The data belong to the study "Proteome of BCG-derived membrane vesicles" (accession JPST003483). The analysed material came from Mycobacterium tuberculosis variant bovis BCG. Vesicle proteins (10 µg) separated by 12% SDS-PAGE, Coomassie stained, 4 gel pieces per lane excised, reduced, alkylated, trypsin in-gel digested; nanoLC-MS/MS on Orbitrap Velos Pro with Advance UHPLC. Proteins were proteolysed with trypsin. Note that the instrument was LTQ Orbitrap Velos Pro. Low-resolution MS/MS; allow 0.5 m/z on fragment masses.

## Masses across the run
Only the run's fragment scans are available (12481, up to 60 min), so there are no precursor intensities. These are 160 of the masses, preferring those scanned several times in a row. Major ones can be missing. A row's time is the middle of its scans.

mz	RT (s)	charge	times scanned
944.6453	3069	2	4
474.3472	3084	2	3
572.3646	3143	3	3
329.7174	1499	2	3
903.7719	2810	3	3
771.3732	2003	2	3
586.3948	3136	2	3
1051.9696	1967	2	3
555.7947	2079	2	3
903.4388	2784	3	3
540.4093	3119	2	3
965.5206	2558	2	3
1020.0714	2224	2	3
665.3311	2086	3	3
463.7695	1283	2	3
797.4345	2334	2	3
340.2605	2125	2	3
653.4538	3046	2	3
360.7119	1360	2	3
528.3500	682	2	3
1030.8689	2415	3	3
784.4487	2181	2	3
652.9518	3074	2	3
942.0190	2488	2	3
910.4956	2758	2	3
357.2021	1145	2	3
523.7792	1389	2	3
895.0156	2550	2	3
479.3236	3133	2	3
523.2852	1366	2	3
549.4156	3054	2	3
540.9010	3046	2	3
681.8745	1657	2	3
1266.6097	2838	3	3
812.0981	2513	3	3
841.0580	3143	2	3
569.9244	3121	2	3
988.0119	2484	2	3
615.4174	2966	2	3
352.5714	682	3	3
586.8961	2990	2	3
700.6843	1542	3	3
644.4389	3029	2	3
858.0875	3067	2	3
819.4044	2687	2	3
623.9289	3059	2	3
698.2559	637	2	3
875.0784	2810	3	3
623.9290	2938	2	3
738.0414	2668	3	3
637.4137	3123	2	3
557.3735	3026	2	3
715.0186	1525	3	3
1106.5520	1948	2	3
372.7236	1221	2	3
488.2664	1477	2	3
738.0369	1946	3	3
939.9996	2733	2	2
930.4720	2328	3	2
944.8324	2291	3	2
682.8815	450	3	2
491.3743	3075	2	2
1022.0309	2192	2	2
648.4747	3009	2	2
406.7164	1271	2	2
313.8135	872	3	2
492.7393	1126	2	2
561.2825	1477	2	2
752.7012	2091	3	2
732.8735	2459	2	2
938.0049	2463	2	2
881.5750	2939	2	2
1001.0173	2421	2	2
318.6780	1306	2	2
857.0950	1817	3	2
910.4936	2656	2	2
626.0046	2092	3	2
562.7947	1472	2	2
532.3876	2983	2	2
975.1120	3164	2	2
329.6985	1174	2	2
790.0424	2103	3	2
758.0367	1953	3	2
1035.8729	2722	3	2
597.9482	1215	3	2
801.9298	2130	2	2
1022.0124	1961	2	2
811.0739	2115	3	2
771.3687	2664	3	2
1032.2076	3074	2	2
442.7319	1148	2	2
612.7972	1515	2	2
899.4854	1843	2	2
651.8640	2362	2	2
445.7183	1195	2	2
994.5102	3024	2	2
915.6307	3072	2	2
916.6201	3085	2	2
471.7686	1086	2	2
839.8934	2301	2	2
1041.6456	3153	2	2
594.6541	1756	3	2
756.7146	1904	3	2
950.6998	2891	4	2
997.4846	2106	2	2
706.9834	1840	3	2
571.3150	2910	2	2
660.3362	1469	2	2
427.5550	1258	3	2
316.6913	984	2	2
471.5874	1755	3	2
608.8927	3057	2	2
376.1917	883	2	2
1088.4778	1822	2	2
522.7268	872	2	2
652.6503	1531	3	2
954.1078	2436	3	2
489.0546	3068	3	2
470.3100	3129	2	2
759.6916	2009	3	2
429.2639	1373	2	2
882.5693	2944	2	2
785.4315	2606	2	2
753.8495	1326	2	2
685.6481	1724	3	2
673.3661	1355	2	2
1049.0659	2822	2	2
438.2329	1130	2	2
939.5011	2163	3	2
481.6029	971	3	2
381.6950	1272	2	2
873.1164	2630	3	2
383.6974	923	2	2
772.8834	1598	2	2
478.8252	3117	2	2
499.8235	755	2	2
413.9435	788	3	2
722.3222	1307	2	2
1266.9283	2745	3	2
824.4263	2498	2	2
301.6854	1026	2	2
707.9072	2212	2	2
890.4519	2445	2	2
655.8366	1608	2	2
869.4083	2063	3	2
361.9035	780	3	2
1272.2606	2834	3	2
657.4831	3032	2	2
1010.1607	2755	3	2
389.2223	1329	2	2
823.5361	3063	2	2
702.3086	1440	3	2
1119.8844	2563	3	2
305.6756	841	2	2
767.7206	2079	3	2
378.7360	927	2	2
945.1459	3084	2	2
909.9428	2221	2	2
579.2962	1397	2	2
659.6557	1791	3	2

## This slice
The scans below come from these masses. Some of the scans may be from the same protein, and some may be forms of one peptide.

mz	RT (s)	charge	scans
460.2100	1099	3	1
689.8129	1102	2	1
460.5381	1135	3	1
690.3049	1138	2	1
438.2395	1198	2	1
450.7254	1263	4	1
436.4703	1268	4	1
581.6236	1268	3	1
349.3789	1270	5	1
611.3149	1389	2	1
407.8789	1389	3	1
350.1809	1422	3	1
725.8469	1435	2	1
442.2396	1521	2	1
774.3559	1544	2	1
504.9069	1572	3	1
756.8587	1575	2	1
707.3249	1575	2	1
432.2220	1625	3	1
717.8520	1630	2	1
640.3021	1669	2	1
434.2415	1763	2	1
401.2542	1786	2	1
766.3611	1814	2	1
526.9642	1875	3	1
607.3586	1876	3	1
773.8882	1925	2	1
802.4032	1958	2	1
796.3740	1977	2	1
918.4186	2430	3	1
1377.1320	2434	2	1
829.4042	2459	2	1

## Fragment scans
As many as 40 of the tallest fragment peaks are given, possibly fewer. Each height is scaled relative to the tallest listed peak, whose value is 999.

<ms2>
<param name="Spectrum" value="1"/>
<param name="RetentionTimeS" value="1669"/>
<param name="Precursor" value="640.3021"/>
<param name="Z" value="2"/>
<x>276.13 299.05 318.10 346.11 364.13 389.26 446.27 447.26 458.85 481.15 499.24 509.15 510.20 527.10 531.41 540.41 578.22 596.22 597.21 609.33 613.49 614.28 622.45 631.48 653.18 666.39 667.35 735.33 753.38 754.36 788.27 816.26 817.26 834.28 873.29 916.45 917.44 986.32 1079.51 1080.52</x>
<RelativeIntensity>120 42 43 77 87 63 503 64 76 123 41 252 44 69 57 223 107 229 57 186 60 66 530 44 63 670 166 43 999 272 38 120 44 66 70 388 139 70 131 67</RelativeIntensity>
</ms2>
Putative peptide: EAYYSGYGLTR
Estimated confidence: 0.99
Could also be: none
Protein: Choline-sulfatase (betC, A0A0E7ZCA2)
Peak assignments: {"276.13": "y2", "346.11": "b3-H2O", "364.13": "b3", "389.26": "y3", "446.27": "y4", "447.26": "y4 iso1", "458.85": "y8++", "499.24": "a4", "509.15": "b4-H2O", "527.10": "b4", "540.41": "y9++", "596.22": "b5-H2O", "597.21": "b5-H2O iso1", "609.33": "y5", "614.28": "b5", "631.48": "prec-H2O++", "653.18": "b6-H2O", "666.39": "y6", "667.35": "y6 iso1", "735.33": "y7-H2O", "753.38": "y7", "754.36": "y7 iso1", "816.26": "b7-H2O", "817.26": "b7-H2O iso1", "834.28": "b7", "873.29": "b8-H2O", "916.45": "y8", "917.44": "y8 iso1", "986.32": "b9-H2O", "1079.51": "y9", "1080.52": "y9 iso1"}

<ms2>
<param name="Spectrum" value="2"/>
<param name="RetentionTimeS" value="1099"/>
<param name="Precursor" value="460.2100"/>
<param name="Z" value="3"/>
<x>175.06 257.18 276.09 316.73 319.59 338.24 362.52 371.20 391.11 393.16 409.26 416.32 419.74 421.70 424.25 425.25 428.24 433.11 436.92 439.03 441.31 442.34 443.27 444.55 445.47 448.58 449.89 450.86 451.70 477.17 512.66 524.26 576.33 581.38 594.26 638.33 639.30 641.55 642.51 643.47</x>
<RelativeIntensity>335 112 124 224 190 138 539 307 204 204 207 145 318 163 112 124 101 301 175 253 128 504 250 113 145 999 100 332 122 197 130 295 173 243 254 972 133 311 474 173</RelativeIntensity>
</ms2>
Putative peptide: HLATNGM[+15.9949]GGDAYR
Estimated confidence: 0.99
Could also be: none
Protein: Choline-sulfatase (betC, A0A0E7ZCA2)
Peak assignments: {"175.06": "y1", "319.59": "y6++", "338.24": "y2", "371.20": "b7++", "393.16": "y7++", "409.26": "y3", "421.70": "y8++", "428.24": "b9++", "524.26": "y4", "576.33": "b6-H2O", "581.38": "y5", "638.33": "y6", "639.30": "y6 iso1"}

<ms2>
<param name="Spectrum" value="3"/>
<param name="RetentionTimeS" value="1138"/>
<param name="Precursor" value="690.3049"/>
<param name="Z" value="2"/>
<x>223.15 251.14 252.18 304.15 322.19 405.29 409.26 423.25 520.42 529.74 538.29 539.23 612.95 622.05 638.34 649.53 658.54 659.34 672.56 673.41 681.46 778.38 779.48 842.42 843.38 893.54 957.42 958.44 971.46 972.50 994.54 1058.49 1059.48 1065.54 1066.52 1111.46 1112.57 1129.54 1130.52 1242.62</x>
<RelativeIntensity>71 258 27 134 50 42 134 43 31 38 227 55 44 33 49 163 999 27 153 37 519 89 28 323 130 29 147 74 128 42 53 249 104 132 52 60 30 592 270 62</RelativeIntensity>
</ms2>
Putative peptide: HLATN[+0.9840]GM[+15.9949]GGDAYR
Estimated confidence: 0.99
Could also be: none
Protein: Choline-sulfatase (betC, A0A0E7ZCA2)
Peak assignments: {"223.15": "a2", "251.14": "b2", "304.15": "b3-H2O", "322.19": "b3", "405.29": "b4-H2O", "409.26": "y3", "423.25": "b4", "520.42": "b5-H2O", "529.74": "y10++", "538.29": "b5", "539.23": "b5 iso1", "612.95": "y12-H2O++", "622.05": "y12++", "638.34": "y6", "681.46": "prec-H2O++", "842.42": "y8", "843.38": "y8 iso1", "957.42": "y9", "958.44": "y9 iso1", "971.46": "b10", "972.50": "b10 iso1", "1058.49": "y10", "1059.48": "y10 iso1", "1111.46": "y11-H2O", "1129.54": "y11", "1130.52": "y11 iso1", "1242.62": "y12"}

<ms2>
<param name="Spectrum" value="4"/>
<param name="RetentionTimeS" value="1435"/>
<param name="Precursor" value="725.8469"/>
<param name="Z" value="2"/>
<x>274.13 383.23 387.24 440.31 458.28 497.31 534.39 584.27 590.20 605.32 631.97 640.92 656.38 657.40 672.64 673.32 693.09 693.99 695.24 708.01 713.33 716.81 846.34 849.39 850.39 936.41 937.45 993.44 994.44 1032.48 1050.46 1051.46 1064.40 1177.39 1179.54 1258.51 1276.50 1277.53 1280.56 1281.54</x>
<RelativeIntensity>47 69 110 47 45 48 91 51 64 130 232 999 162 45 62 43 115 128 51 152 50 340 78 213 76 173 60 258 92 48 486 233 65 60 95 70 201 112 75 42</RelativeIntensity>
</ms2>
Putative peptide: AVTEGGSEDAM[+15.9949]LVR
Estimated confidence: 0.99
Could also be: none
Protein: Choline-sulfatase (betC, A0A0E7ZCA2)
Peak assignments: {"274.13": "y2", "383.23": "b4-H2O", "387.24": "y3", "440.31": "b5-H2O", "458.28": "b5", "534.39": "y4", "584.27": "b7-H2O", "590.20": "y11++", "605.32": "y5", "631.97": "y12-H2O++", "640.92": "y12++", "713.33": "b8-H2O", "716.81": "prec-H2O++", "846.34": "b9", "849.39": "y7", "850.39": "y7 iso1", "936.41": "y8", "937.45": "y8 iso1", "993.44": "y9", "994.44": "y9 iso1", "1032.48": "y10-H2O", "1050.46": "y10", "1051.46": "y10 iso1", "1064.40": "b11", "1177.39": "b12", "1179.54": "y11", "1258.51": "b13-H2O", "1276.50": "b13", "1277.53": "b13 iso1", "1280.56": "y12", "1281.54": "y12 iso1"}

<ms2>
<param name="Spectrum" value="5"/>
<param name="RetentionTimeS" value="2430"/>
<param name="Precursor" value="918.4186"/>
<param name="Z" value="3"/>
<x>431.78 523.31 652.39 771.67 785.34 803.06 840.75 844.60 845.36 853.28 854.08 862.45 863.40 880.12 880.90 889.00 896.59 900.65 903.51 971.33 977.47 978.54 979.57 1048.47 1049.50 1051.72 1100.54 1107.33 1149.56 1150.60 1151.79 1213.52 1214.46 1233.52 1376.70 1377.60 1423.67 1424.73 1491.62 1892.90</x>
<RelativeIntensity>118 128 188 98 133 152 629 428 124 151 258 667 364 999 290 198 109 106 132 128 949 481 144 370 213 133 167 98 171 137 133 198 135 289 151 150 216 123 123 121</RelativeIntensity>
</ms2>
Putative peptide: TDPLDDQWELYDLTADPIEAYNR
Estimated confidence: 0.99
Could also be: none
Protein: Choline-sulfatase (betC, A0A0E7ZCA2)
Peak assignments: {"431.78": "y7++", "523.31": "y4", "652.39": "y5", "785.34": "b7", "803.06": "b13++", "844.60": "b14-H2O++", "853.28": "b14++", "862.45": "y7", "863.40": "y7 iso1", "880.12": "b15-H2O++", "889.00": "b15++", "971.33": "b8", "977.47": "y8", "978.54": "y8 iso1", "1048.47": "y9", "1049.50": "y9 iso1", "1051.72": "b18++", "1100.54": "b9", "1149.56": "y10", "1150.60": "y10 iso1", "1213.52": "b10", "1214.46": "b10 iso1", "1233.52": "b21++", "1376.70": "b11", "1491.62": "b12"}

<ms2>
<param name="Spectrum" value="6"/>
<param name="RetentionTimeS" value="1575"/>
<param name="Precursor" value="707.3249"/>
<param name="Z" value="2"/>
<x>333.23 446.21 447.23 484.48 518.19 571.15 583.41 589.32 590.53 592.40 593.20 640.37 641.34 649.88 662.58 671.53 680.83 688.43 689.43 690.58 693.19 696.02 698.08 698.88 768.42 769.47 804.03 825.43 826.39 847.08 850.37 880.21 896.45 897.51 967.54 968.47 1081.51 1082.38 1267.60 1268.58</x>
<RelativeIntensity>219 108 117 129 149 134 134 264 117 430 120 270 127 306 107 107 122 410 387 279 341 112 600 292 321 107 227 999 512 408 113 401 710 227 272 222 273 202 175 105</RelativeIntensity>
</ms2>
Putative peptide: DDTDAAGGAGHLWK
Estimated confidence: 0.99
Could also be: none
Protein: Choline-sulfatase (betC, A0A0E7ZCA2)
Peak assignments: {"333.23": "y2", "446.21": "y3", "447.23": "b4", "484.48": "y10++", "518.19": "b5", "571.15": "b6-H2O", "583.41": "y4", "589.32": "b6", "592.40": "y12++", "640.37": "y5", "641.34": "y5 iso1", "649.88": "y13++", "698.08": "prec-H2O++", "768.42": "y7", "769.47": "y7 iso1", "825.43": "y8", "826.39": "y8 iso1", "896.45": "y9", "897.51": "y9 iso1", "967.54": "y10", "1081.51": "b12", "1082.38": "b12 iso1", "1267.60": "b13", "1268.58": "b13 iso1"}

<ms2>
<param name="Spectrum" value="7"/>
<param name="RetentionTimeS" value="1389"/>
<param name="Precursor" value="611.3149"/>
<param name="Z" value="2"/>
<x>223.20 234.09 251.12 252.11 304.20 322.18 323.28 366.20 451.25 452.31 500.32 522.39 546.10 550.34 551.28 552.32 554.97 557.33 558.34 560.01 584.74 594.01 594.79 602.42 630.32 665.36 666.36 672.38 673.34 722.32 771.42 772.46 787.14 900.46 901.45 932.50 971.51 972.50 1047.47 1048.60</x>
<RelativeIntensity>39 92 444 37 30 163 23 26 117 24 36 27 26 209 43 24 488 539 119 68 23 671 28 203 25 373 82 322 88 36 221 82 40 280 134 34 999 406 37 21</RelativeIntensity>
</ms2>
Putative peptide: LHAEVDGPIDR
Estimated confidence: 0.99
Could also be: none
Protein: Choline-sulfatase (betC, A0A0E7ZCA2)
Peak assignments: {"223.20": "a2", "251.12": "b2", "304.20": "b3-H2O", "322.18": "b3", "451.25": "b4", "452.31": "b4 iso1", "500.32": "y4", "522.39": "a5", "550.34": "b5", "551.28": "b5 iso1", "554.97": "y10++", "557.33": "y5", "558.34": "y5 iso1", "602.42": "prec-H2O++", "665.36": "b6", "666.36": "b6 iso1", "672.38": "y6", "673.34": "y6 iso1", "722.32": "b7", "771.42": "y7", "772.46": "y7 iso1", "900.46": "y8", "901.45": "y8 iso1", "932.50": "b9", "971.51": "y9", "972.50": "y9 iso1", "1047.47": "b10", "1048.60": "b10 iso1"}

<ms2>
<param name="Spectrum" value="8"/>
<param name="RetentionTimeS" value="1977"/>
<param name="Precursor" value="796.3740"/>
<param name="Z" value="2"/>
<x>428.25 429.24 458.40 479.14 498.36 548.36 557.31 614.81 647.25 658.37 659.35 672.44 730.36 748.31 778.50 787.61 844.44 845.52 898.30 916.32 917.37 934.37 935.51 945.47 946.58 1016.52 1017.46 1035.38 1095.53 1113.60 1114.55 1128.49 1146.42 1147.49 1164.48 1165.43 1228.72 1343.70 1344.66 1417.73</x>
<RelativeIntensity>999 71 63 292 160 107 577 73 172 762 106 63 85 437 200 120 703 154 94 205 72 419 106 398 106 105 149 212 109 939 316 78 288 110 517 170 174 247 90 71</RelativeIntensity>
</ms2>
Putative peptide: TFDDPATWTEPGVR
Estimated confidence: 0.99
Could also be: none
Protein: Choline-sulfatase (betC, A0A0E7ZCA2)
Peak assignments: {"428.25": "y4", "429.24": "y4 iso1", "479.14": "b4", "548.36": "y10-H2O++ or a5", "557.31": "y5", "614.81": "y11++", "647.25": "b6", "658.37": "y6", "659.35": "y6 iso1", "672.44": "y12++", "730.36": "b7-H2O", "748.31": "b7", "787.61": "prec-H2O++", "844.44": "y7", "845.52": "y7 iso1", "916.32": "b8-H2O", "934.37": "b8", "935.51": "b8 iso1", "945.47": "y8", "946.58": "y8 iso1", "1016.52": "y9", "1017.46": "b9-H2O", "1035.38": "b9", "1095.53": "y10-H2O", "1113.60": "y10", "1114.55": "y10 iso1", "1146.42": "b10-H2O", "1147.49": "b10-H2O iso1", "1164.48": "b10", "1165.43": "b10 iso1", "1228.72": "y11", "1343.70": "y12", "1344.66": "y12 iso1", "1417.73": "b13"}

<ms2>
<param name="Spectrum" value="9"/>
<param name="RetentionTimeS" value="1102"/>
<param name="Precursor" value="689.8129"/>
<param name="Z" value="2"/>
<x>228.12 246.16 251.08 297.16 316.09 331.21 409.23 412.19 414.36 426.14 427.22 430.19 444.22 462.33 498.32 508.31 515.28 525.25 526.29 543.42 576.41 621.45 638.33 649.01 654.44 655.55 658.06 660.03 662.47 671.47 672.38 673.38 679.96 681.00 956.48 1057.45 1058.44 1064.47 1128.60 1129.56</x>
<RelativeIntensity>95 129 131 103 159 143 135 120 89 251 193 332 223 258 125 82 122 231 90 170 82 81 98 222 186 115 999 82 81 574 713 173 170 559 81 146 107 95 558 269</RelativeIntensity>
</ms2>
Against scan 3, this peptide measures about 0.98 Da lighter. The peaks in common include that scan's b2, y3 and y6.
Putative peptide: HLATNGM[+15.9949]GGDAYR
Estimated confidence: 0.99
Could also be: none
Protein: Choline-sulfatase (betC, A0A0E7ZCA2)
Peak assignments: {"251.08": "b2", "409.23": "y3", "576.41": "b6-H2O", "621.45": "y12++", "638.33": "y6", "681.00": "prec-H2O++", "956.48": "y9", "1057.45": "y10", "1058.44": "y10 iso1", "1128.60": "y11", "1129.56": "y11 iso1"}

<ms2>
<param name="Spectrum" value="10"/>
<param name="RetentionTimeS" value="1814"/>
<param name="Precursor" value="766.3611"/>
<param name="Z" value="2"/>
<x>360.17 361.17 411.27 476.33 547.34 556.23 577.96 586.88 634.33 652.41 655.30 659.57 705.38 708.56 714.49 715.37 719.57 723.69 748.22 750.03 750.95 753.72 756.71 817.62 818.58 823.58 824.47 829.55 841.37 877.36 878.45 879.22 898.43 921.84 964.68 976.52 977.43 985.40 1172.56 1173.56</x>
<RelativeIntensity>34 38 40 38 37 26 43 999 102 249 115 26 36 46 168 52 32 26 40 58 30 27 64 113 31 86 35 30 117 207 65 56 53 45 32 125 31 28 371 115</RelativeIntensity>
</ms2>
Putative peptide: DLMPVVDGASADEGR
Estimated confidence: 0.99
Could also be: none
Protein: Choline-sulfatase (betC, A0A0E7ZCA2)
Peak assignments: {"360.17": "b3", "361.17": "y3", "476.33": "y4", "547.34": "y5", "556.23": "b5", "586.88": "y12++", "634.33": "y6", "652.41": "y13++", "655.30": "b6", "705.38": "y7", "877.36": "y9", "878.45": "y9 iso1", "898.43": "b9", "976.52": "y10", "977.43": "y10 iso1", "985.40": "b10", "1172.56": "y12", "1173.56": "y12 iso1"}

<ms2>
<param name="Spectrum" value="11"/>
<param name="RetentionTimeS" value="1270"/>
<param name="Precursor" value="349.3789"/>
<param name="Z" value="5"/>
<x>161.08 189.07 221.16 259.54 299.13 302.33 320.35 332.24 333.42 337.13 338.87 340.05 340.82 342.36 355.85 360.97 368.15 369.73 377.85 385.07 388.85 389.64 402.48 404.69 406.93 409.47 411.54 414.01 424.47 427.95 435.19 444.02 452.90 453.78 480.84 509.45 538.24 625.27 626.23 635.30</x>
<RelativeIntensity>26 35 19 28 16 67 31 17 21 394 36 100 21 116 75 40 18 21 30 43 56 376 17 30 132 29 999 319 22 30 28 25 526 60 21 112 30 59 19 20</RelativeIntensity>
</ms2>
Putative peptide: TSDHGDLLGAHGGLHQK
Estimated confidence: 0.98
Could also be: none
Protein: Choline-sulfatase (betC, A0A0E7ZCA2)
Peak assignments: {"161.08": "a2", "189.07": "b2", "340.05": "y10+++", "406.93": "b13+++", "424.47": "y8++", "452.90": "y9++", "509.45": "y10++"}

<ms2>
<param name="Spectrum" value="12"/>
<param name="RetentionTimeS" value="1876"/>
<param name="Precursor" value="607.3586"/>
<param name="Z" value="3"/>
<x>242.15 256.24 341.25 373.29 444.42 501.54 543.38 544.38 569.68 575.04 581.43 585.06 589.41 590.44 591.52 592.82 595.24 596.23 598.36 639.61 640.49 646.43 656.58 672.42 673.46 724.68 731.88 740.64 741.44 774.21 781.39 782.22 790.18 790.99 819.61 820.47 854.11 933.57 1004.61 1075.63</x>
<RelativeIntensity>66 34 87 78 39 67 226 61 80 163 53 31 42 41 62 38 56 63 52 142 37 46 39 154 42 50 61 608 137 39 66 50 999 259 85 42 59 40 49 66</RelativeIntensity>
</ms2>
Putative peptide: IKVPAHVAANFEGLVVR
Estimated confidence: 0.99
Could also be: none
Protein: Choline-sulfatase (betC, A0A0E7ZCA2)
Peak assignments: {"242.15": "b2", "256.24": "y2-H2O", "341.25": "b3", "373.29": "y3", "444.42": "b9++", "501.54": "b10++", "543.38": "y5", "544.38": "y5 iso1", "575.04": "b11++", "639.61": "b12++", "646.43": "b6", "656.58": "y12++", "672.42": "y6", "673.46": "y6 iso1", "740.64": "y14++", "790.18": "y15++", "819.61": "y7", "820.47": "y7 iso1", "854.11": "y16++", "933.57": "y8", "1004.61": "y9", "1075.63": "y10"}

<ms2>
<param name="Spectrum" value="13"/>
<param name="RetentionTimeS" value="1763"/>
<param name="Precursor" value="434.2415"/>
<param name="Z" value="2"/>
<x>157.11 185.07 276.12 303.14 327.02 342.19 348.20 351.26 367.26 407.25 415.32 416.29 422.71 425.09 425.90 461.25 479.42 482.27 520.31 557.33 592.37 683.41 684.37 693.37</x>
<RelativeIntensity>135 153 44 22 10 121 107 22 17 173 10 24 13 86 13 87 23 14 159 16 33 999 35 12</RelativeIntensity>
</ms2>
Putative peptide: AIYLMTR
Estimated confidence: 0.99
Could also be: none
Protein: Choline-sulfatase (betC, A0A0E7ZCA2)
Peak assignments: {"157.11": "a2 or y1-H2O", "185.07": "b2", "276.12": "y2", "342.19": "y5++", "348.20": "b3", "407.25": "y3", "425.09": "prec-H2O++", "461.25": "b4", "520.31": "y4", "592.37": "b5", "683.41": "y5", "684.37": "y5 iso1", "693.37": "b6"}

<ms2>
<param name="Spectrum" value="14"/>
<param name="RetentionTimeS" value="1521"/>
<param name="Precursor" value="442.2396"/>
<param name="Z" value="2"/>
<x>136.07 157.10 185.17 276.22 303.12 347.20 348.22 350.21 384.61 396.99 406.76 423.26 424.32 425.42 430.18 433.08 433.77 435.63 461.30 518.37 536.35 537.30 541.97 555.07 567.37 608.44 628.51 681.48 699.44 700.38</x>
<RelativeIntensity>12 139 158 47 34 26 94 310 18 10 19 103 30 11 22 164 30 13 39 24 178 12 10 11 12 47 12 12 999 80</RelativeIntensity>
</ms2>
Relative to scan 13, the neutral mass is about 16.00 Da heavier. Shared peaks include that scan's b2, b3, b4 and y2. Shifted by that mass, divided by the ion's charge: that scan's b5 to 608.44, y3 to 423.26, y4 to 536.35, y5 to 699.44, y5++ to 350.21.
Putative peptide: AIYLM[+15.9949]TR
Estimated confidence: 0.99
Could also be: none
Protein: Choline-sulfatase (betC, A0A0E7ZCA2)
Peak assignments: {"157.10": "a2 or y1-H2O", "185.17": "b2", "276.22": "y2", "348.22": "b3", "350.21": "y5++", "423.26": "y3", "424.32": "y3 iso1", "433.08": "prec-H2O++", "461.30": "b4", "518.37": "y4-H2O", "536.35": "y4", "537.30": "y4 iso1", "608.44": "b5", "699.44": "y5", "700.38": "y5 iso1"}

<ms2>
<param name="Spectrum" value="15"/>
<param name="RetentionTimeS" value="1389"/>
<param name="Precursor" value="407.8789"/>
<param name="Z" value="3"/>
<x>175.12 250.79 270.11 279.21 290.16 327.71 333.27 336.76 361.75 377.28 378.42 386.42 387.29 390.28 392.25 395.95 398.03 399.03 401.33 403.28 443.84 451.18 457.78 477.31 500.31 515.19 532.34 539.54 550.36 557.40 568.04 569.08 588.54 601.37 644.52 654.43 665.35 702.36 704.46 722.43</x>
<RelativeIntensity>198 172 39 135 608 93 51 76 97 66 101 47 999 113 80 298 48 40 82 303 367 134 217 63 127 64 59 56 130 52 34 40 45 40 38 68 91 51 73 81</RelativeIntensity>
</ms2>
The same neutral mass as scan 7, in a different charge state and at about the same time. The peaks in common include scan 7's b4, b5, b6, b7, y4 and y5.
Putative peptide: LHAEVDGPIDR
Estimated confidence: 0.99
Could also be: none
Protein: Choline-sulfatase (betC, A0A0E7ZCA2)
Peak assignments: {"175.12": "y1", "250.79": "y4++", "279.21": "y5++", "290.16": "y2", "327.71": "y6-H2O++", "333.27": "b6++", "336.76": "y6++", "361.75": "b7++", "386.42": "y7++", "401.33": "b8-H2O++", "403.28": "y3", "451.18": "b4", "457.78": "b9-H2O++", "477.31": "y9-H2O++", "500.31": "y4", "532.34": "b5-H2O", "550.36": "b5", "557.40": "y5", "665.35": "b6", "722.43": "b7"}

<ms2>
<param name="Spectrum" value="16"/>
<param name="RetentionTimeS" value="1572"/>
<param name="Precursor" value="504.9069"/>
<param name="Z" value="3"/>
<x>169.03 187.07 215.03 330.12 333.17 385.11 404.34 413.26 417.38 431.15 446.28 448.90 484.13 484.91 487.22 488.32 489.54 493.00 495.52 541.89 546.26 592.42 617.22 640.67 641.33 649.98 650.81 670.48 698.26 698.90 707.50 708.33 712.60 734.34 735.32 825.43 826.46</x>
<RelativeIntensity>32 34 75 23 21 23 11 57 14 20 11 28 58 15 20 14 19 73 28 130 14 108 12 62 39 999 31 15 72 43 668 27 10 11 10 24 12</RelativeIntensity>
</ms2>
Relative to scan 6, this peptide measures about 99.06 Da heavier. Recurring here: that scan's y2, y8, y12++ and y13++. Moved by the same mass: that scan's b5 to 617.22 (b6 here).
Putative peptide: VDDTDAAGGAGHLWK
Estimated confidence: 0.99
Could also be: none
Protein: Choline-sulfatase (betC, A0A0E7ZCA2)
Peak assignments: {"187.07": "a2", "215.03": "b2", "330.12": "b3", "333.17": "y2", "431.15": "b4", "448.90": "y9++", "541.89": "y11++", "592.42": "y12++", "617.22": "b6", "649.98": "y13++", "698.26": "y14-H2O++", "707.50": "y14++", "825.43": "y8", "826.46": "y8 iso1"}

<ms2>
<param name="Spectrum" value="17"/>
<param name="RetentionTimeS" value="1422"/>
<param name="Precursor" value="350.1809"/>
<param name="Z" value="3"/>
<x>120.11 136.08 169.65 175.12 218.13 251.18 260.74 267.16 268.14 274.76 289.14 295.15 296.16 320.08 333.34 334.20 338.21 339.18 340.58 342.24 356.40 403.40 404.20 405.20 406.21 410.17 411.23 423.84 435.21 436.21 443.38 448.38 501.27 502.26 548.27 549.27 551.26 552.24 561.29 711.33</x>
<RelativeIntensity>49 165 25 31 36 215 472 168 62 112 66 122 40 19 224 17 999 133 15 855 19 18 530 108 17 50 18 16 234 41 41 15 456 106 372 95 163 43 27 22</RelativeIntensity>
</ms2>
Putative peptide: YRDLYYR
Estimated confidence: 0.99
Could also be: none
Protein: Choline-sulfatase (betC, A0A0E7ZCA2)
Peak assignments: {"136.08": "immonium Y", "169.65": "y2++", "175.12": "y1", "218.13": "b3++", "251.18": "y3++", "274.76": "b4++", "338.21": "y2", "435.21": "b3", "436.21": "b3 iso1", "443.38": "y6++", "501.27": "y3", "502.26": "y3 iso1", "548.27": "b4", "549.27": "b4 iso1", "711.33": "b5"}

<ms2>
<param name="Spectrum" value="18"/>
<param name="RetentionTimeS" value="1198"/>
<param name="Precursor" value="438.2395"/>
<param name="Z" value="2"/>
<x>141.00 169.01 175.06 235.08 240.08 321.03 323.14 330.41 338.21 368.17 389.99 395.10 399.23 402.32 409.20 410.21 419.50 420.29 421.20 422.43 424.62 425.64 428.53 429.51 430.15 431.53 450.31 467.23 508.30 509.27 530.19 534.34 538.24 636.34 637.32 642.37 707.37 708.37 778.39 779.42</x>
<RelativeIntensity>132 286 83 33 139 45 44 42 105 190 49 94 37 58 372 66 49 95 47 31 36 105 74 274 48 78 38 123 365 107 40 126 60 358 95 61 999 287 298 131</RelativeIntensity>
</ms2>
Putative peptide: PAAQVAYR
Estimated confidence: 0.99
Could also be: none
Protein: Choline-sulfatase (betC, A0A0E7ZCA2)
Peak assignments: {"141.00": "a2", "169.01": "b2", "175.06": "y1", "240.08": "b3", "338.21": "y2", "368.17": "b4", "409.20": "y3", "410.21": "y3 iso1", "429.51": "prec-H2O++", "450.31": "b5-NH3", "467.23": "b5", "508.30": "y4", "509.27": "y4 iso1", "538.24": "b6", "636.34": "y5", "637.32": "y5 iso1", "707.37": "y6", "708.37": "y6 iso1", "778.39": "y7", "779.42": "y7 iso1"}

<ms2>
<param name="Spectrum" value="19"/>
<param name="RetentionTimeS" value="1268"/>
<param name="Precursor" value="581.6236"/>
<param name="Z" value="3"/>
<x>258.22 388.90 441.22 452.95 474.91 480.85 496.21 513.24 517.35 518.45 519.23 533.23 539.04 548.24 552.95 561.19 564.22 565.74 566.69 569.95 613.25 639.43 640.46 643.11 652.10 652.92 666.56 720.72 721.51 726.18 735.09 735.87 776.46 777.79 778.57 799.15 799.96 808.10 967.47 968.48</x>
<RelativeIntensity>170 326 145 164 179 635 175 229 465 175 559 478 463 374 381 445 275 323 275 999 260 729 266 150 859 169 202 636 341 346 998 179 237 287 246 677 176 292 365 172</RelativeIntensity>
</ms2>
Putative peptide: TSDHGDLLGAHGGLHQK
Estimated confidence: 0.99
Could also be: none
Protein: Choline-sulfatase (betC, A0A0E7ZCA2)
Peak assignments: {"258.22": "y2-NH3", "388.90": "y7++", "441.22": "b4", "452.95": "y9++", "480.85": "y14+++", "519.23": "y15+++", "533.23": "b16+++", "548.24": "y16+++", "552.95": "b11++", "564.22": "y5-H2O", "565.74": "y11++", "613.25": "b6", "639.43": "y6", "640.46": "y6 iso1", "643.11": "y13-H2O++", "652.10": "y13++", "666.56": "b14++", "720.72": "y14++", "726.18": "b7", "735.09": "b15++", "776.46": "y7", "777.79": "y15++", "799.15": "b16++", "967.47": "b10", "968.48": "b10 iso1"}

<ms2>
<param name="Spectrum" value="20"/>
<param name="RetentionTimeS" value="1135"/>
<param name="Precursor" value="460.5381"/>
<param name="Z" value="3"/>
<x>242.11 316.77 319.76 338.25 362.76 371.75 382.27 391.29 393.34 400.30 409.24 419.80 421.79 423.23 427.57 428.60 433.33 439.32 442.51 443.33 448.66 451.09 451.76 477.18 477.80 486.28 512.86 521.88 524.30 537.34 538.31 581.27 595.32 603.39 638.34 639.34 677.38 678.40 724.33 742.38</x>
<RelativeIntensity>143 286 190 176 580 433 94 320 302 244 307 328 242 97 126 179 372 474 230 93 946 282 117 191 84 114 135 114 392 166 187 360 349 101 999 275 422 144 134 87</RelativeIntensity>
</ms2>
The same neutral mass as scan 3, at another charge and at about the same time. Recurring here: scan 3's b4, b5, y3 and y6.
Putative peptide: HLATN[+0.9840]GM[+15.9949]GGDAYR
Estimated confidence: 0.95
Could also be: none
Protein: Choline-sulfatase (betC, A0A0E7ZCA2)
Peak assignments: {"319.76": "y6++", "338.25": "y2", "371.75": "b7++", "391.29": "y3-H2O or b8-H2O++", "393.34": "y7++", "400.30": "b8++", "409.24": "y3", "421.79": "y8++", "423.23": "b4", "486.28": "b10++", "512.86": "b11-H2O++", "521.88": "b11++", "524.30": "y4", "538.31": "b5", "581.27": "y5", "595.32": "b6", "603.39": "b12++", "638.34": "y6", "639.34": "y6 iso1", "724.33": "b7-H2O", "742.38": "b7"}

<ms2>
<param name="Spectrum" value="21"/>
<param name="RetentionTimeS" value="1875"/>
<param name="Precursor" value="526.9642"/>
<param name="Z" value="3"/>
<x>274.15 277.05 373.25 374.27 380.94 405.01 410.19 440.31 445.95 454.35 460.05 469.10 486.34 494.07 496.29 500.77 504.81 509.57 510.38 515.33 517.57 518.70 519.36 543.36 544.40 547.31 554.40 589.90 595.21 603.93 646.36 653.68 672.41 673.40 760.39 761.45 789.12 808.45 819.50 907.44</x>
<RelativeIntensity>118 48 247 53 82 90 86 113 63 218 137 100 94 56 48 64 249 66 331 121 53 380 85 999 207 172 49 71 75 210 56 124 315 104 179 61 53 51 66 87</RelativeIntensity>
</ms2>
Relative to scan 12, this peptide measures about 241.18 Da lighter. Shared peaks include that scan's y3, y5, y6 and y7. Shifted by that mass, divided by the ion's charge: that scan's b10++ to 380.94 (b8++ here), b11++ to 454.35 (b9++ here), b12++ to 518.70 (b10++ here).
Putative peptide: VPAHVAANFEGLVVR
Estimated confidence: 0.99
Could also be: none
Protein: Choline-sulfatase (betC, A0A0E7ZCA2)
Peak assignments: {"274.15": "y2", "373.25": "y3", "374.27": "y3 iso1", "380.94": "b8++", "410.19": "y7++", "454.35": "b9++", "486.34": "y4", "518.70": "b10++", "543.36": "y5", "544.40": "y5 iso1", "547.31": "b11++ or a6", "603.93": "b12++", "646.36": "b7", "653.68": "b13++", "672.41": "y6", "673.40": "y6 iso1", "760.39": "b8", "761.45": "b8 iso1", "819.50": "y7", "907.44": "b9"}

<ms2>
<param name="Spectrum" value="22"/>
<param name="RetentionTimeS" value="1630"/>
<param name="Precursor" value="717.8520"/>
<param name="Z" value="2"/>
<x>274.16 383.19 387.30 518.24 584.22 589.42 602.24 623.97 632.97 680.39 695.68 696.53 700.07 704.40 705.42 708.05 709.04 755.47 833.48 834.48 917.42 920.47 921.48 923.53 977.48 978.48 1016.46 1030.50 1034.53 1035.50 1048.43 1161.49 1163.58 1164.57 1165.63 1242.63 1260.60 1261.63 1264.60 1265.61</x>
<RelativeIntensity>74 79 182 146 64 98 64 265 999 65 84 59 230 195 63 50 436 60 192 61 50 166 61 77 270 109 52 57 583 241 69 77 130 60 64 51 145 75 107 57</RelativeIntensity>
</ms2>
Compared with scan 4, the neutral mass is about 15.99 Da lighter. Shared peaks include that scan's y2 and y3. Moved by the same mass: scan 4's b11 to 1048.43, b12 to 1161.49, b13 to 1260.60, y4 to 518.24, y5 to 589.42.
Putative peptide: AVTEGGSEDAMLVR
Estimated confidence: 0.99
Could also be: none
Protein: Choline-sulfatase (betC, A0A0E7ZCA2)
Peak assignments: {"274.16": "y2", "383.19": "b4-H2O", "387.30": "y3", "518.24": "y4", "584.22": "b7-H2O", "589.42": "y5", "602.24": "b7", "623.97": "y12-H2O++", "632.97": "y12++", "704.40": "y6", "705.42": "y6 iso1", "709.04": "prec-H2O++", "833.48": "y7", "834.48": "y7 iso1", "917.42": "b10", "920.47": "y8", "921.48": "y8 iso1", "977.48": "y9", "978.48": "y9 iso1", "1016.46": "y10-H2O", "1030.50": "b11-H2O", "1034.53": "y10", "1035.50": "y10 iso1", "1048.43": "b11", "1161.49": "b12", "1163.58": "y11", "1164.57": "y11 iso1", "1242.63": "b13-H2O", "1260.60": "b13", "1261.63": "b13 iso1", "1264.60": "y12", "1265.61": "y12 iso1"}

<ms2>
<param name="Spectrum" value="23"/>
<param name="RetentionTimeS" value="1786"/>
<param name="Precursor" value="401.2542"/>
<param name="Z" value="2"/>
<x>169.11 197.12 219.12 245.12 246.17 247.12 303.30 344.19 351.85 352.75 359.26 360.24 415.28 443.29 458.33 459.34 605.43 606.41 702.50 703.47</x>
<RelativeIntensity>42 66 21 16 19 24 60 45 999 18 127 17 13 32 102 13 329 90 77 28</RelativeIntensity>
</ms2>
Putative peptide: VPFVIAR
Estimated confidence: 0.99
Could also be: none
Protein: Choline-sulfatase (betC, A0A0E7ZCA2)
Peak assignments: {"169.11": "a2", "197.12": "b2", "246.17": "y2", "303.30": "y5++", "344.19": "b3", "351.85": "y6++", "359.26": "y3", "360.24": "y3 iso1", "443.29": "b4", "458.33": "y4", "459.34": "y4 iso1", "605.43": "y5", "606.41": "y5 iso1", "702.50": "y6", "703.47": "y6 iso1"}

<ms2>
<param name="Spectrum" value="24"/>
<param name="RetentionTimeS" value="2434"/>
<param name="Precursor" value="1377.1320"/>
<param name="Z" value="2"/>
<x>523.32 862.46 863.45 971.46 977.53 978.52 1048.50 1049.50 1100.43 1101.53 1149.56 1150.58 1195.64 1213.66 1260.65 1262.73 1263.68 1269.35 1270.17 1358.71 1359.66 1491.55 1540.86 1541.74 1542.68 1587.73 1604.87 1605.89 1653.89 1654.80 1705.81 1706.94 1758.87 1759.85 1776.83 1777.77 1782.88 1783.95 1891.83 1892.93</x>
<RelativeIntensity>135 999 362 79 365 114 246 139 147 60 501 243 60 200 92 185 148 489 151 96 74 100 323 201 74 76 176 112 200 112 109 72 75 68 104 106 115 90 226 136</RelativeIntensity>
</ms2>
Same neutral mass as scan 5, at another charge and at about the same time. The peaks in common include scan 5's b9, b10, b12, y4, y7, y8, y9 and y10.
Putative peptide: TDPLDDQWELYDLTADPIEAYNR
Estimated confidence: 0.90
Could also be: none
Protein: Choline-sulfatase (betC, A0A0E7ZCA2)
Peak assignments: {"523.32": "y4", "862.46": "y7", "863.45": "y7 iso1", "971.46": "b8", "977.53": "y8", "978.52": "y8 iso1", "1048.50": "y9", "1049.50": "y9 iso1", "1100.43": "b9", "1101.53": "b9 iso1", "1149.56": "y10", "1150.58": "y10 iso1", "1195.64": "b10-H2O", "1213.66": "b10", "1262.73": "y11", "1263.68": "y11 iso1", "1269.35": "y21++", "1358.71": "b11-H2O", "1491.55": "b12", "1540.86": "y13", "1541.74": "y13 iso1", "1587.73": "b13-NH3", "1604.87": "b13", "1605.89": "b13 iso1", "1653.89": "y14", "1654.80": "y14 iso1", "1705.81": "b14", "1706.94": "b14 iso1", "1758.87": "b15-H2O", "1776.83": "b15", "1777.77": "b15 iso1", "1782.88": "y15", "1783.95": "y15 iso1", "1891.83": "b16", "1892.93": "b16 iso1"}

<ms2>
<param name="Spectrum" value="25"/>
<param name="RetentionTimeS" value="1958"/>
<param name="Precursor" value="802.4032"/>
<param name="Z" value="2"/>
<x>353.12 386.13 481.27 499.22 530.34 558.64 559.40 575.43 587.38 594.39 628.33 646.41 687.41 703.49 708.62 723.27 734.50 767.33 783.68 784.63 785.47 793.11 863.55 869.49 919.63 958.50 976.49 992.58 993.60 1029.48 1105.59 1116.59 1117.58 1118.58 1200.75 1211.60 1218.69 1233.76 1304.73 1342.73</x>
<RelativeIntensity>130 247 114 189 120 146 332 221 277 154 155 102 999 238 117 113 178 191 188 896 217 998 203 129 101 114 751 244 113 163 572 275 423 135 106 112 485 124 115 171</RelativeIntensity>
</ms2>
Putative peptide: [+57.0215]-DNVLEGDTGASLLSR
Estimated confidence: 0.55
Could also be: D[+57.0215]NVLEGDTGASLLSR 0.10; something else 0.35
Protein: Choline-sulfatase (betC, A0A0E7ZCA2), if the peptide is right
Peak assignments for the leading candidate: {"386.13": "b3", "481.27": "b4-H2O", "499.22": "b4", "575.43": "y5", "628.33": "b5", "646.41": "y6", "703.49": "y7", "793.11": "prec-H2O++", "919.63": "y9", "958.50": "b9", "976.49": "y10", "1029.48": "b10", "1105.59": "y11", "1116.59": "b11", "1200.75": "y12-H2O", "1211.60": "b12-H2O", "1218.69": "y12", "1342.73": "b13"}

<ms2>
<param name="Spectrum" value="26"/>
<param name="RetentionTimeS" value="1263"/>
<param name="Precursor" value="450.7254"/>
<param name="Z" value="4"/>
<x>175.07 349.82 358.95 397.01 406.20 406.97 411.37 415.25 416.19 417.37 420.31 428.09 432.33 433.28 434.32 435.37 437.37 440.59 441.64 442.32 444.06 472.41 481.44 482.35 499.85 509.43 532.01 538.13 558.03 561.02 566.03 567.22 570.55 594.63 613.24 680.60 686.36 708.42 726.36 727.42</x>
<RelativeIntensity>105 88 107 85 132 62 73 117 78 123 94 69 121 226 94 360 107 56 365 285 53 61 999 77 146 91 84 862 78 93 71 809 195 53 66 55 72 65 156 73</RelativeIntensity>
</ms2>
Putative peptide: TSDHGDLLGAH[+57.0215]GGLHQK
Estimated confidence: 0.35
Could also be: TSDHGDLLGAHGGLH[+57.0215]QK 0.35; something else 0.30
Protein: Choline-sulfatase (betC, A0A0E7ZCA2), if the peptide is right
Peak assignments for the leading candidate: {"358.95": "y10+++", "411.37": "b8-H2O++", "417.37": "y7++", "420.31": "b8++", "435.37": "y12+++", "481.44": "y9++", "499.85": "y14+++", "509.43": "b15+++", "538.13": "y10++ or y15+++", "567.22": "y16+++", "594.63": "y11++", "613.24": "b6", "680.60": "y13++", "708.42": "b7-H2O", "726.36": "b7", "727.42": "b7 iso1"}

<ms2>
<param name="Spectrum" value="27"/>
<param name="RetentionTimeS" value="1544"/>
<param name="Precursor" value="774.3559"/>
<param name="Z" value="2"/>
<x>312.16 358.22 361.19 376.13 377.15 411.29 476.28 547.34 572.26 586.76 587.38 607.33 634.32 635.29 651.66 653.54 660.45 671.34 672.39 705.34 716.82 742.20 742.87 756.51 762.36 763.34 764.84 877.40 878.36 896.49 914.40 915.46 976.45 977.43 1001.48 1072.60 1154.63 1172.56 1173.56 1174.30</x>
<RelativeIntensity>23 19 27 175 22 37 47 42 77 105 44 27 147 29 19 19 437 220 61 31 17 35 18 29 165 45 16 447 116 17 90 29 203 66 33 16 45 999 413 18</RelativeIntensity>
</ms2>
Compared with scan 10, this peptide measures about 15.99 Da heavier. The peaks in common include scan 10's y4, y5, y6, y7, y9, y10, y12 and y12++. Moved by the same mass: that scan's b3 to 376.13, b5 to 572.26, b6 to 671.34, b9 to 914.40, b10 to 1001.48.
Putative peptide: DLM[+15.9949]PVVDGASADEGR
Estimated confidence: 0.99
Could also be: none
Protein: Choline-sulfatase (betC, A0A0E7ZCA2)
Peak assignments: {"358.22": "b3-H2O", "361.19": "y3", "376.13": "b3", "377.15": "b3 iso1", "476.28": "y4", "547.34": "y5", "572.26": "b5", "586.76": "y12++", "634.32": "y6", "635.29": "y6 iso1", "660.45": "y13++", "671.34": "b6", "672.39": "b6 iso1", "705.34": "y7", "762.36": "y8", "763.34": "y8 iso1", "877.40": "y9", "878.36": "y9 iso1", "896.49": "b9-H2O", "914.40": "b9", "915.46": "b9 iso1", "976.45": "y10", "977.43": "y10 iso1", "1001.48": "b10", "1072.60": "b11", "1154.63": "y12-H2O", "1172.56": "y12", "1173.56": "y12 iso1"}

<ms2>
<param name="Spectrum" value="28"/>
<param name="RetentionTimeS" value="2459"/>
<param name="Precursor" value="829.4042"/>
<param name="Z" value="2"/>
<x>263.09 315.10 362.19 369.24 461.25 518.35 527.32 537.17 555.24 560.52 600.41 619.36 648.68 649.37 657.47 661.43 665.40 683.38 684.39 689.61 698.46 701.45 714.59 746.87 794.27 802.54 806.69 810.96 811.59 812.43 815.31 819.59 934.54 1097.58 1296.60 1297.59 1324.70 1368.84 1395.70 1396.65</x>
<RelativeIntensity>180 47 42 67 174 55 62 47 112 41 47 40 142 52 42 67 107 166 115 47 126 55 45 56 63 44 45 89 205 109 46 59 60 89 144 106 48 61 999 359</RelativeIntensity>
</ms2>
Putative peptide: WFNLYDEATRVPF
Estimated confidence: 0.99
Could also be: none
Protein: Choline-sulfatase (betC, A0A0E7ZCA2)
Peak assignments: {"263.09": "y2", "362.19": "y3", "518.35": "y4", "619.36": "y5", "698.46": "b11++", "746.87": "b12++", "802.54": "y7-NH3", "819.59": "y7", "934.54": "y8", "1097.58": "y9", "1296.60": "b10", "1297.59": "b10 iso1", "1324.70": "y11", "1395.70": "b11", "1396.65": "b11 iso1"}

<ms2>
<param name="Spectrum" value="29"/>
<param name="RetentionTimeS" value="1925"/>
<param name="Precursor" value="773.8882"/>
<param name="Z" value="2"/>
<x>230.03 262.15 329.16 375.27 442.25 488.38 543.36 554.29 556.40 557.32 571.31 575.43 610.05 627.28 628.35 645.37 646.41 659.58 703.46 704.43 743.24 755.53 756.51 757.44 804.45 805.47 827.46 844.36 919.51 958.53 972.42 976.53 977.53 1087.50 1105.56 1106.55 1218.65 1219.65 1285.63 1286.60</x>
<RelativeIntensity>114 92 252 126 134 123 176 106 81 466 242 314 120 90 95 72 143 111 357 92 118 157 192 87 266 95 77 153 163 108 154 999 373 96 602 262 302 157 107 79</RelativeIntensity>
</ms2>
Putative peptide: DNVLEGDTGASLLSR
Estimated confidence: 0.99
Could also be: none
Protein: Choline-sulfatase (betC, A0A0E7ZCA2)
Peak assignments: {"230.03": "b2", "262.15": "y2", "329.16": "b3", "375.27": "y3", "442.25": "b4", "488.38": "y4", "543.36": "a5", "554.29": "b5-NH3", "557.32": "y5-H2O", "571.31": "b5", "575.43": "y5", "610.05": "y12++", "628.35": "b6", "646.41": "y6", "659.58": "y13++", "703.46": "y7", "704.43": "y7 iso1", "743.24": "b7", "804.45": "y8", "805.47": "y8 iso1", "827.46": "b8-NH3", "844.36": "b8", "919.51": "y9", "958.53": "y10-H2O", "972.42": "b10", "976.53": "y10", "977.53": "y10 iso1", "1087.50": "y11-H2O", "1105.56": "y11", "1106.55": "y11 iso1", "1218.65": "y12", "1219.65": "y12 iso1", "1285.63": "b13", "1286.60": "b13 iso1"}

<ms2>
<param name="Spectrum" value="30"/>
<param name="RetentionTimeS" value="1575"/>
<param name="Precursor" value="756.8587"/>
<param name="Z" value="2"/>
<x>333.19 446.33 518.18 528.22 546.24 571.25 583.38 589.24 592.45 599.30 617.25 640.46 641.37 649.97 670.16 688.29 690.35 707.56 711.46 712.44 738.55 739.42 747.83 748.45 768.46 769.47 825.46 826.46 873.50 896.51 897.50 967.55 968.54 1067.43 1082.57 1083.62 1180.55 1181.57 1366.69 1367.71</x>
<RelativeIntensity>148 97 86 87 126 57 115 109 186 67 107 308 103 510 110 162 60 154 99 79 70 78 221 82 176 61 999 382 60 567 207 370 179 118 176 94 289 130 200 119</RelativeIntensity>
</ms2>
The same neutral mass as scan 16, at another charge and at about the same time. The peaks in common include scan 16's b6, y2, y8, y12++, y13++ and y14++.
Putative peptide: VDDTDAAGGAGHLWK
Estimated confidence: 0.99
Could also be: none
Protein: Choline-sulfatase (betC, A0A0E7ZCA2)
Peak assignments: {"333.19": "y2", "446.33": "y3", "518.18": "a5", "528.22": "b5-H2O", "546.24": "b5", "583.38": "y4", "589.24": "a6", "592.45": "y12++", "599.30": "b6-H2O", "617.25": "b6", "640.46": "y5", "641.37": "y5 iso1", "649.97": "y13++", "688.29": "b7", "707.56": "y14++", "711.46": "y6", "747.83": "prec-H2O++", "768.46": "y7", "769.47": "y7 iso1", "825.46": "y8", "826.46": "y8 iso1", "873.50": "b10", "896.51": "y9", "897.50": "y9 iso1", "967.55": "y10", "968.54": "y10 iso1", "1067.43": "b12", "1082.57": "y11", "1083.62": "y11 iso1", "1180.55": "b13", "1181.57": "b13 iso1", "1366.69": "b14", "1367.71": "b14 iso1"}

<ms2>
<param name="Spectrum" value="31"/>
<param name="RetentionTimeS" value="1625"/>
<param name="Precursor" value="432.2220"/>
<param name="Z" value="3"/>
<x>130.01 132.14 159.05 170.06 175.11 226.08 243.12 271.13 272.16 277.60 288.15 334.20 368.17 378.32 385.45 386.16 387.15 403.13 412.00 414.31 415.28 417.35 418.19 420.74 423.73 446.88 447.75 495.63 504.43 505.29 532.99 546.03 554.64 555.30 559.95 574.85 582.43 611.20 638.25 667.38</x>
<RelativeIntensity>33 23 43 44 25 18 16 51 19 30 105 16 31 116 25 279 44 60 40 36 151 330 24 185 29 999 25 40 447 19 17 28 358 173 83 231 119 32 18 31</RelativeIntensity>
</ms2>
Putative peptide: WTDPQLHELR
Estimated confidence: 0.99
Could also be: none
Protein: Choline-sulfatase (betC, A0A0E7ZCA2)
Peak assignments: {"175.11": "y1", "288.15": "b2 or y2", "386.16": "b3-NH3", "387.15": "b3-NH3 iso1", "403.13": "b3", "417.35": "y3", "418.19": "y3 iso1", "446.88": "y7++", "504.43": "y8++ or b8++", "554.64": "y9++", "611.20": "b5-NH3", "667.38": "y5"}

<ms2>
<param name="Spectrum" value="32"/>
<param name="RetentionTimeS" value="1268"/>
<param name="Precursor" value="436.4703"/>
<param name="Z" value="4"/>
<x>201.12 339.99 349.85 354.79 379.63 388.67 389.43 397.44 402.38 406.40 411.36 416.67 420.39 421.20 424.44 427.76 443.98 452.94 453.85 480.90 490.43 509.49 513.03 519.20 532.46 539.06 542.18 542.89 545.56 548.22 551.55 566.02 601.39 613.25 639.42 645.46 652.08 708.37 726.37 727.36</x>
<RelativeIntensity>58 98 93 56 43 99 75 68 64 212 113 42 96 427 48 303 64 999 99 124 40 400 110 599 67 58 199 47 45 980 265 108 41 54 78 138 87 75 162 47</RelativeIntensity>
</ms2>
Same neutral mass as scan 19, at another charge and at about the same time. Shared peaks include scan 19's y6, y7++, y9++, y11++, y13++, y14+++, y15+++ and y16+++.
Putative peptide: TSDHGDLLGAHGGLHQK
Estimated confidence: 0.99
Could also be: none
Protein: Choline-sulfatase (betC, A0A0E7ZCA2)
Peak assignments: {"339.99": "y10+++", "388.67": "y7++", "411.36": "b8-H2O++", "420.39": "b8++", "424.44": "y8++", "452.94": "y9++", "480.90": "y14+++", "509.49": "y10++", "519.20": "y15+++", "548.22": "y16+++", "566.02": "y11++", "613.25": "b6", "639.42": "y6", "652.08": "y13++", "708.37": "b7-H2O", "726.37": "b7", "727.36": "b7 iso1"}

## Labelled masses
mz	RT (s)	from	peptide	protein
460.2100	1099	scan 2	HLATNGM[+15.9949]GGDAYR	betC
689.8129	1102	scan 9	HLATNGM[+15.9949]GGDAYR	betC
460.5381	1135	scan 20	HLATN[+0.9840]GM[+15.9949]GGDAYR	betC
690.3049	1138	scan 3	HLATN[+0.9840]GM[+15.9949]GGDAYR	betC
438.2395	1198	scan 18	PAAQVAYR	betC
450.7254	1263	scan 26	TSDHGDLLGAH[+57.0215]GGLHQK (only a guess)	betC, if the peptide is right
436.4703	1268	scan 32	TSDHGDLLGAHGGLHQK	betC
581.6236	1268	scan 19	TSDHGDLLGAHGGLHQK	betC
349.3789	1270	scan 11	TSDHGDLLGAHGGLHQK	betC
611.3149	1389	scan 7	LHAEVDGPIDR	betC
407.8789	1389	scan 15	LHAEVDGPIDR	betC
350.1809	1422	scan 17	YRDLYYR	betC
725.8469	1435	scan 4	AVTEGGSEDAM[+15.9949]LVR	betC
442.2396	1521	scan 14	AIYLM[+15.9949]TR	betC
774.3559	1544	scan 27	DLM[+15.9949]PVVDGASADEGR	betC
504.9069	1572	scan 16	VDDTDAAGGAGHLWK	betC
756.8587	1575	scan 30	VDDTDAAGGAGHLWK	betC
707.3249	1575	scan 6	DDTDAAGGAGHLWK	betC
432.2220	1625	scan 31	WTDPQLHELR	betC
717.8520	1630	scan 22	AVTEGGSEDAMLVR	betC
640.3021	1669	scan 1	EAYYSGYGLTR	betC
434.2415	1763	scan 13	AIYLMTR	betC
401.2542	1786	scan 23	VPFVIAR	betC
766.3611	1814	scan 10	DLMPVVDGASADEGR	betC
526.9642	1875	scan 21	VPAHVAANFEGLVVR	betC
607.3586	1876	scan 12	IKVPAHVAANFEGLVVR	betC
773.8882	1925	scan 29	DNVLEGDTGASLLSR	betC
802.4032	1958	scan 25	[+57.0215]-DNVLEGDTGASLLSR (uncertain)	betC, if the peptide is right
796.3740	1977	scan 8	TFDDPATWTEPGVR	betC
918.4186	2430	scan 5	TDPLDDQWELYDLTADPIEAYNR	betC
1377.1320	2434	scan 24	TDPLDDQWELYDLTADPIEAYNR	betC
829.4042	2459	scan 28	WFNLYDEATRVPF	betC

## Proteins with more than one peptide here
- Scans 1, 2, 3, 4, 5, 6, 7, 8, 9, 10, 11, 12, 13, 14, 15, 16, 17, 18, 19, 20, 21, 22, 23, 24, 27, 28, 29, 30, 31 and 32: 19 peptides of Choline-sulfatase (betC, A0A0E7ZCA2). These scans cover residues 260-278, 291-308, 312-359, 412-448, 462-493 and 497-556 of its 603 residues. Scans 25 and 26 may belong here too.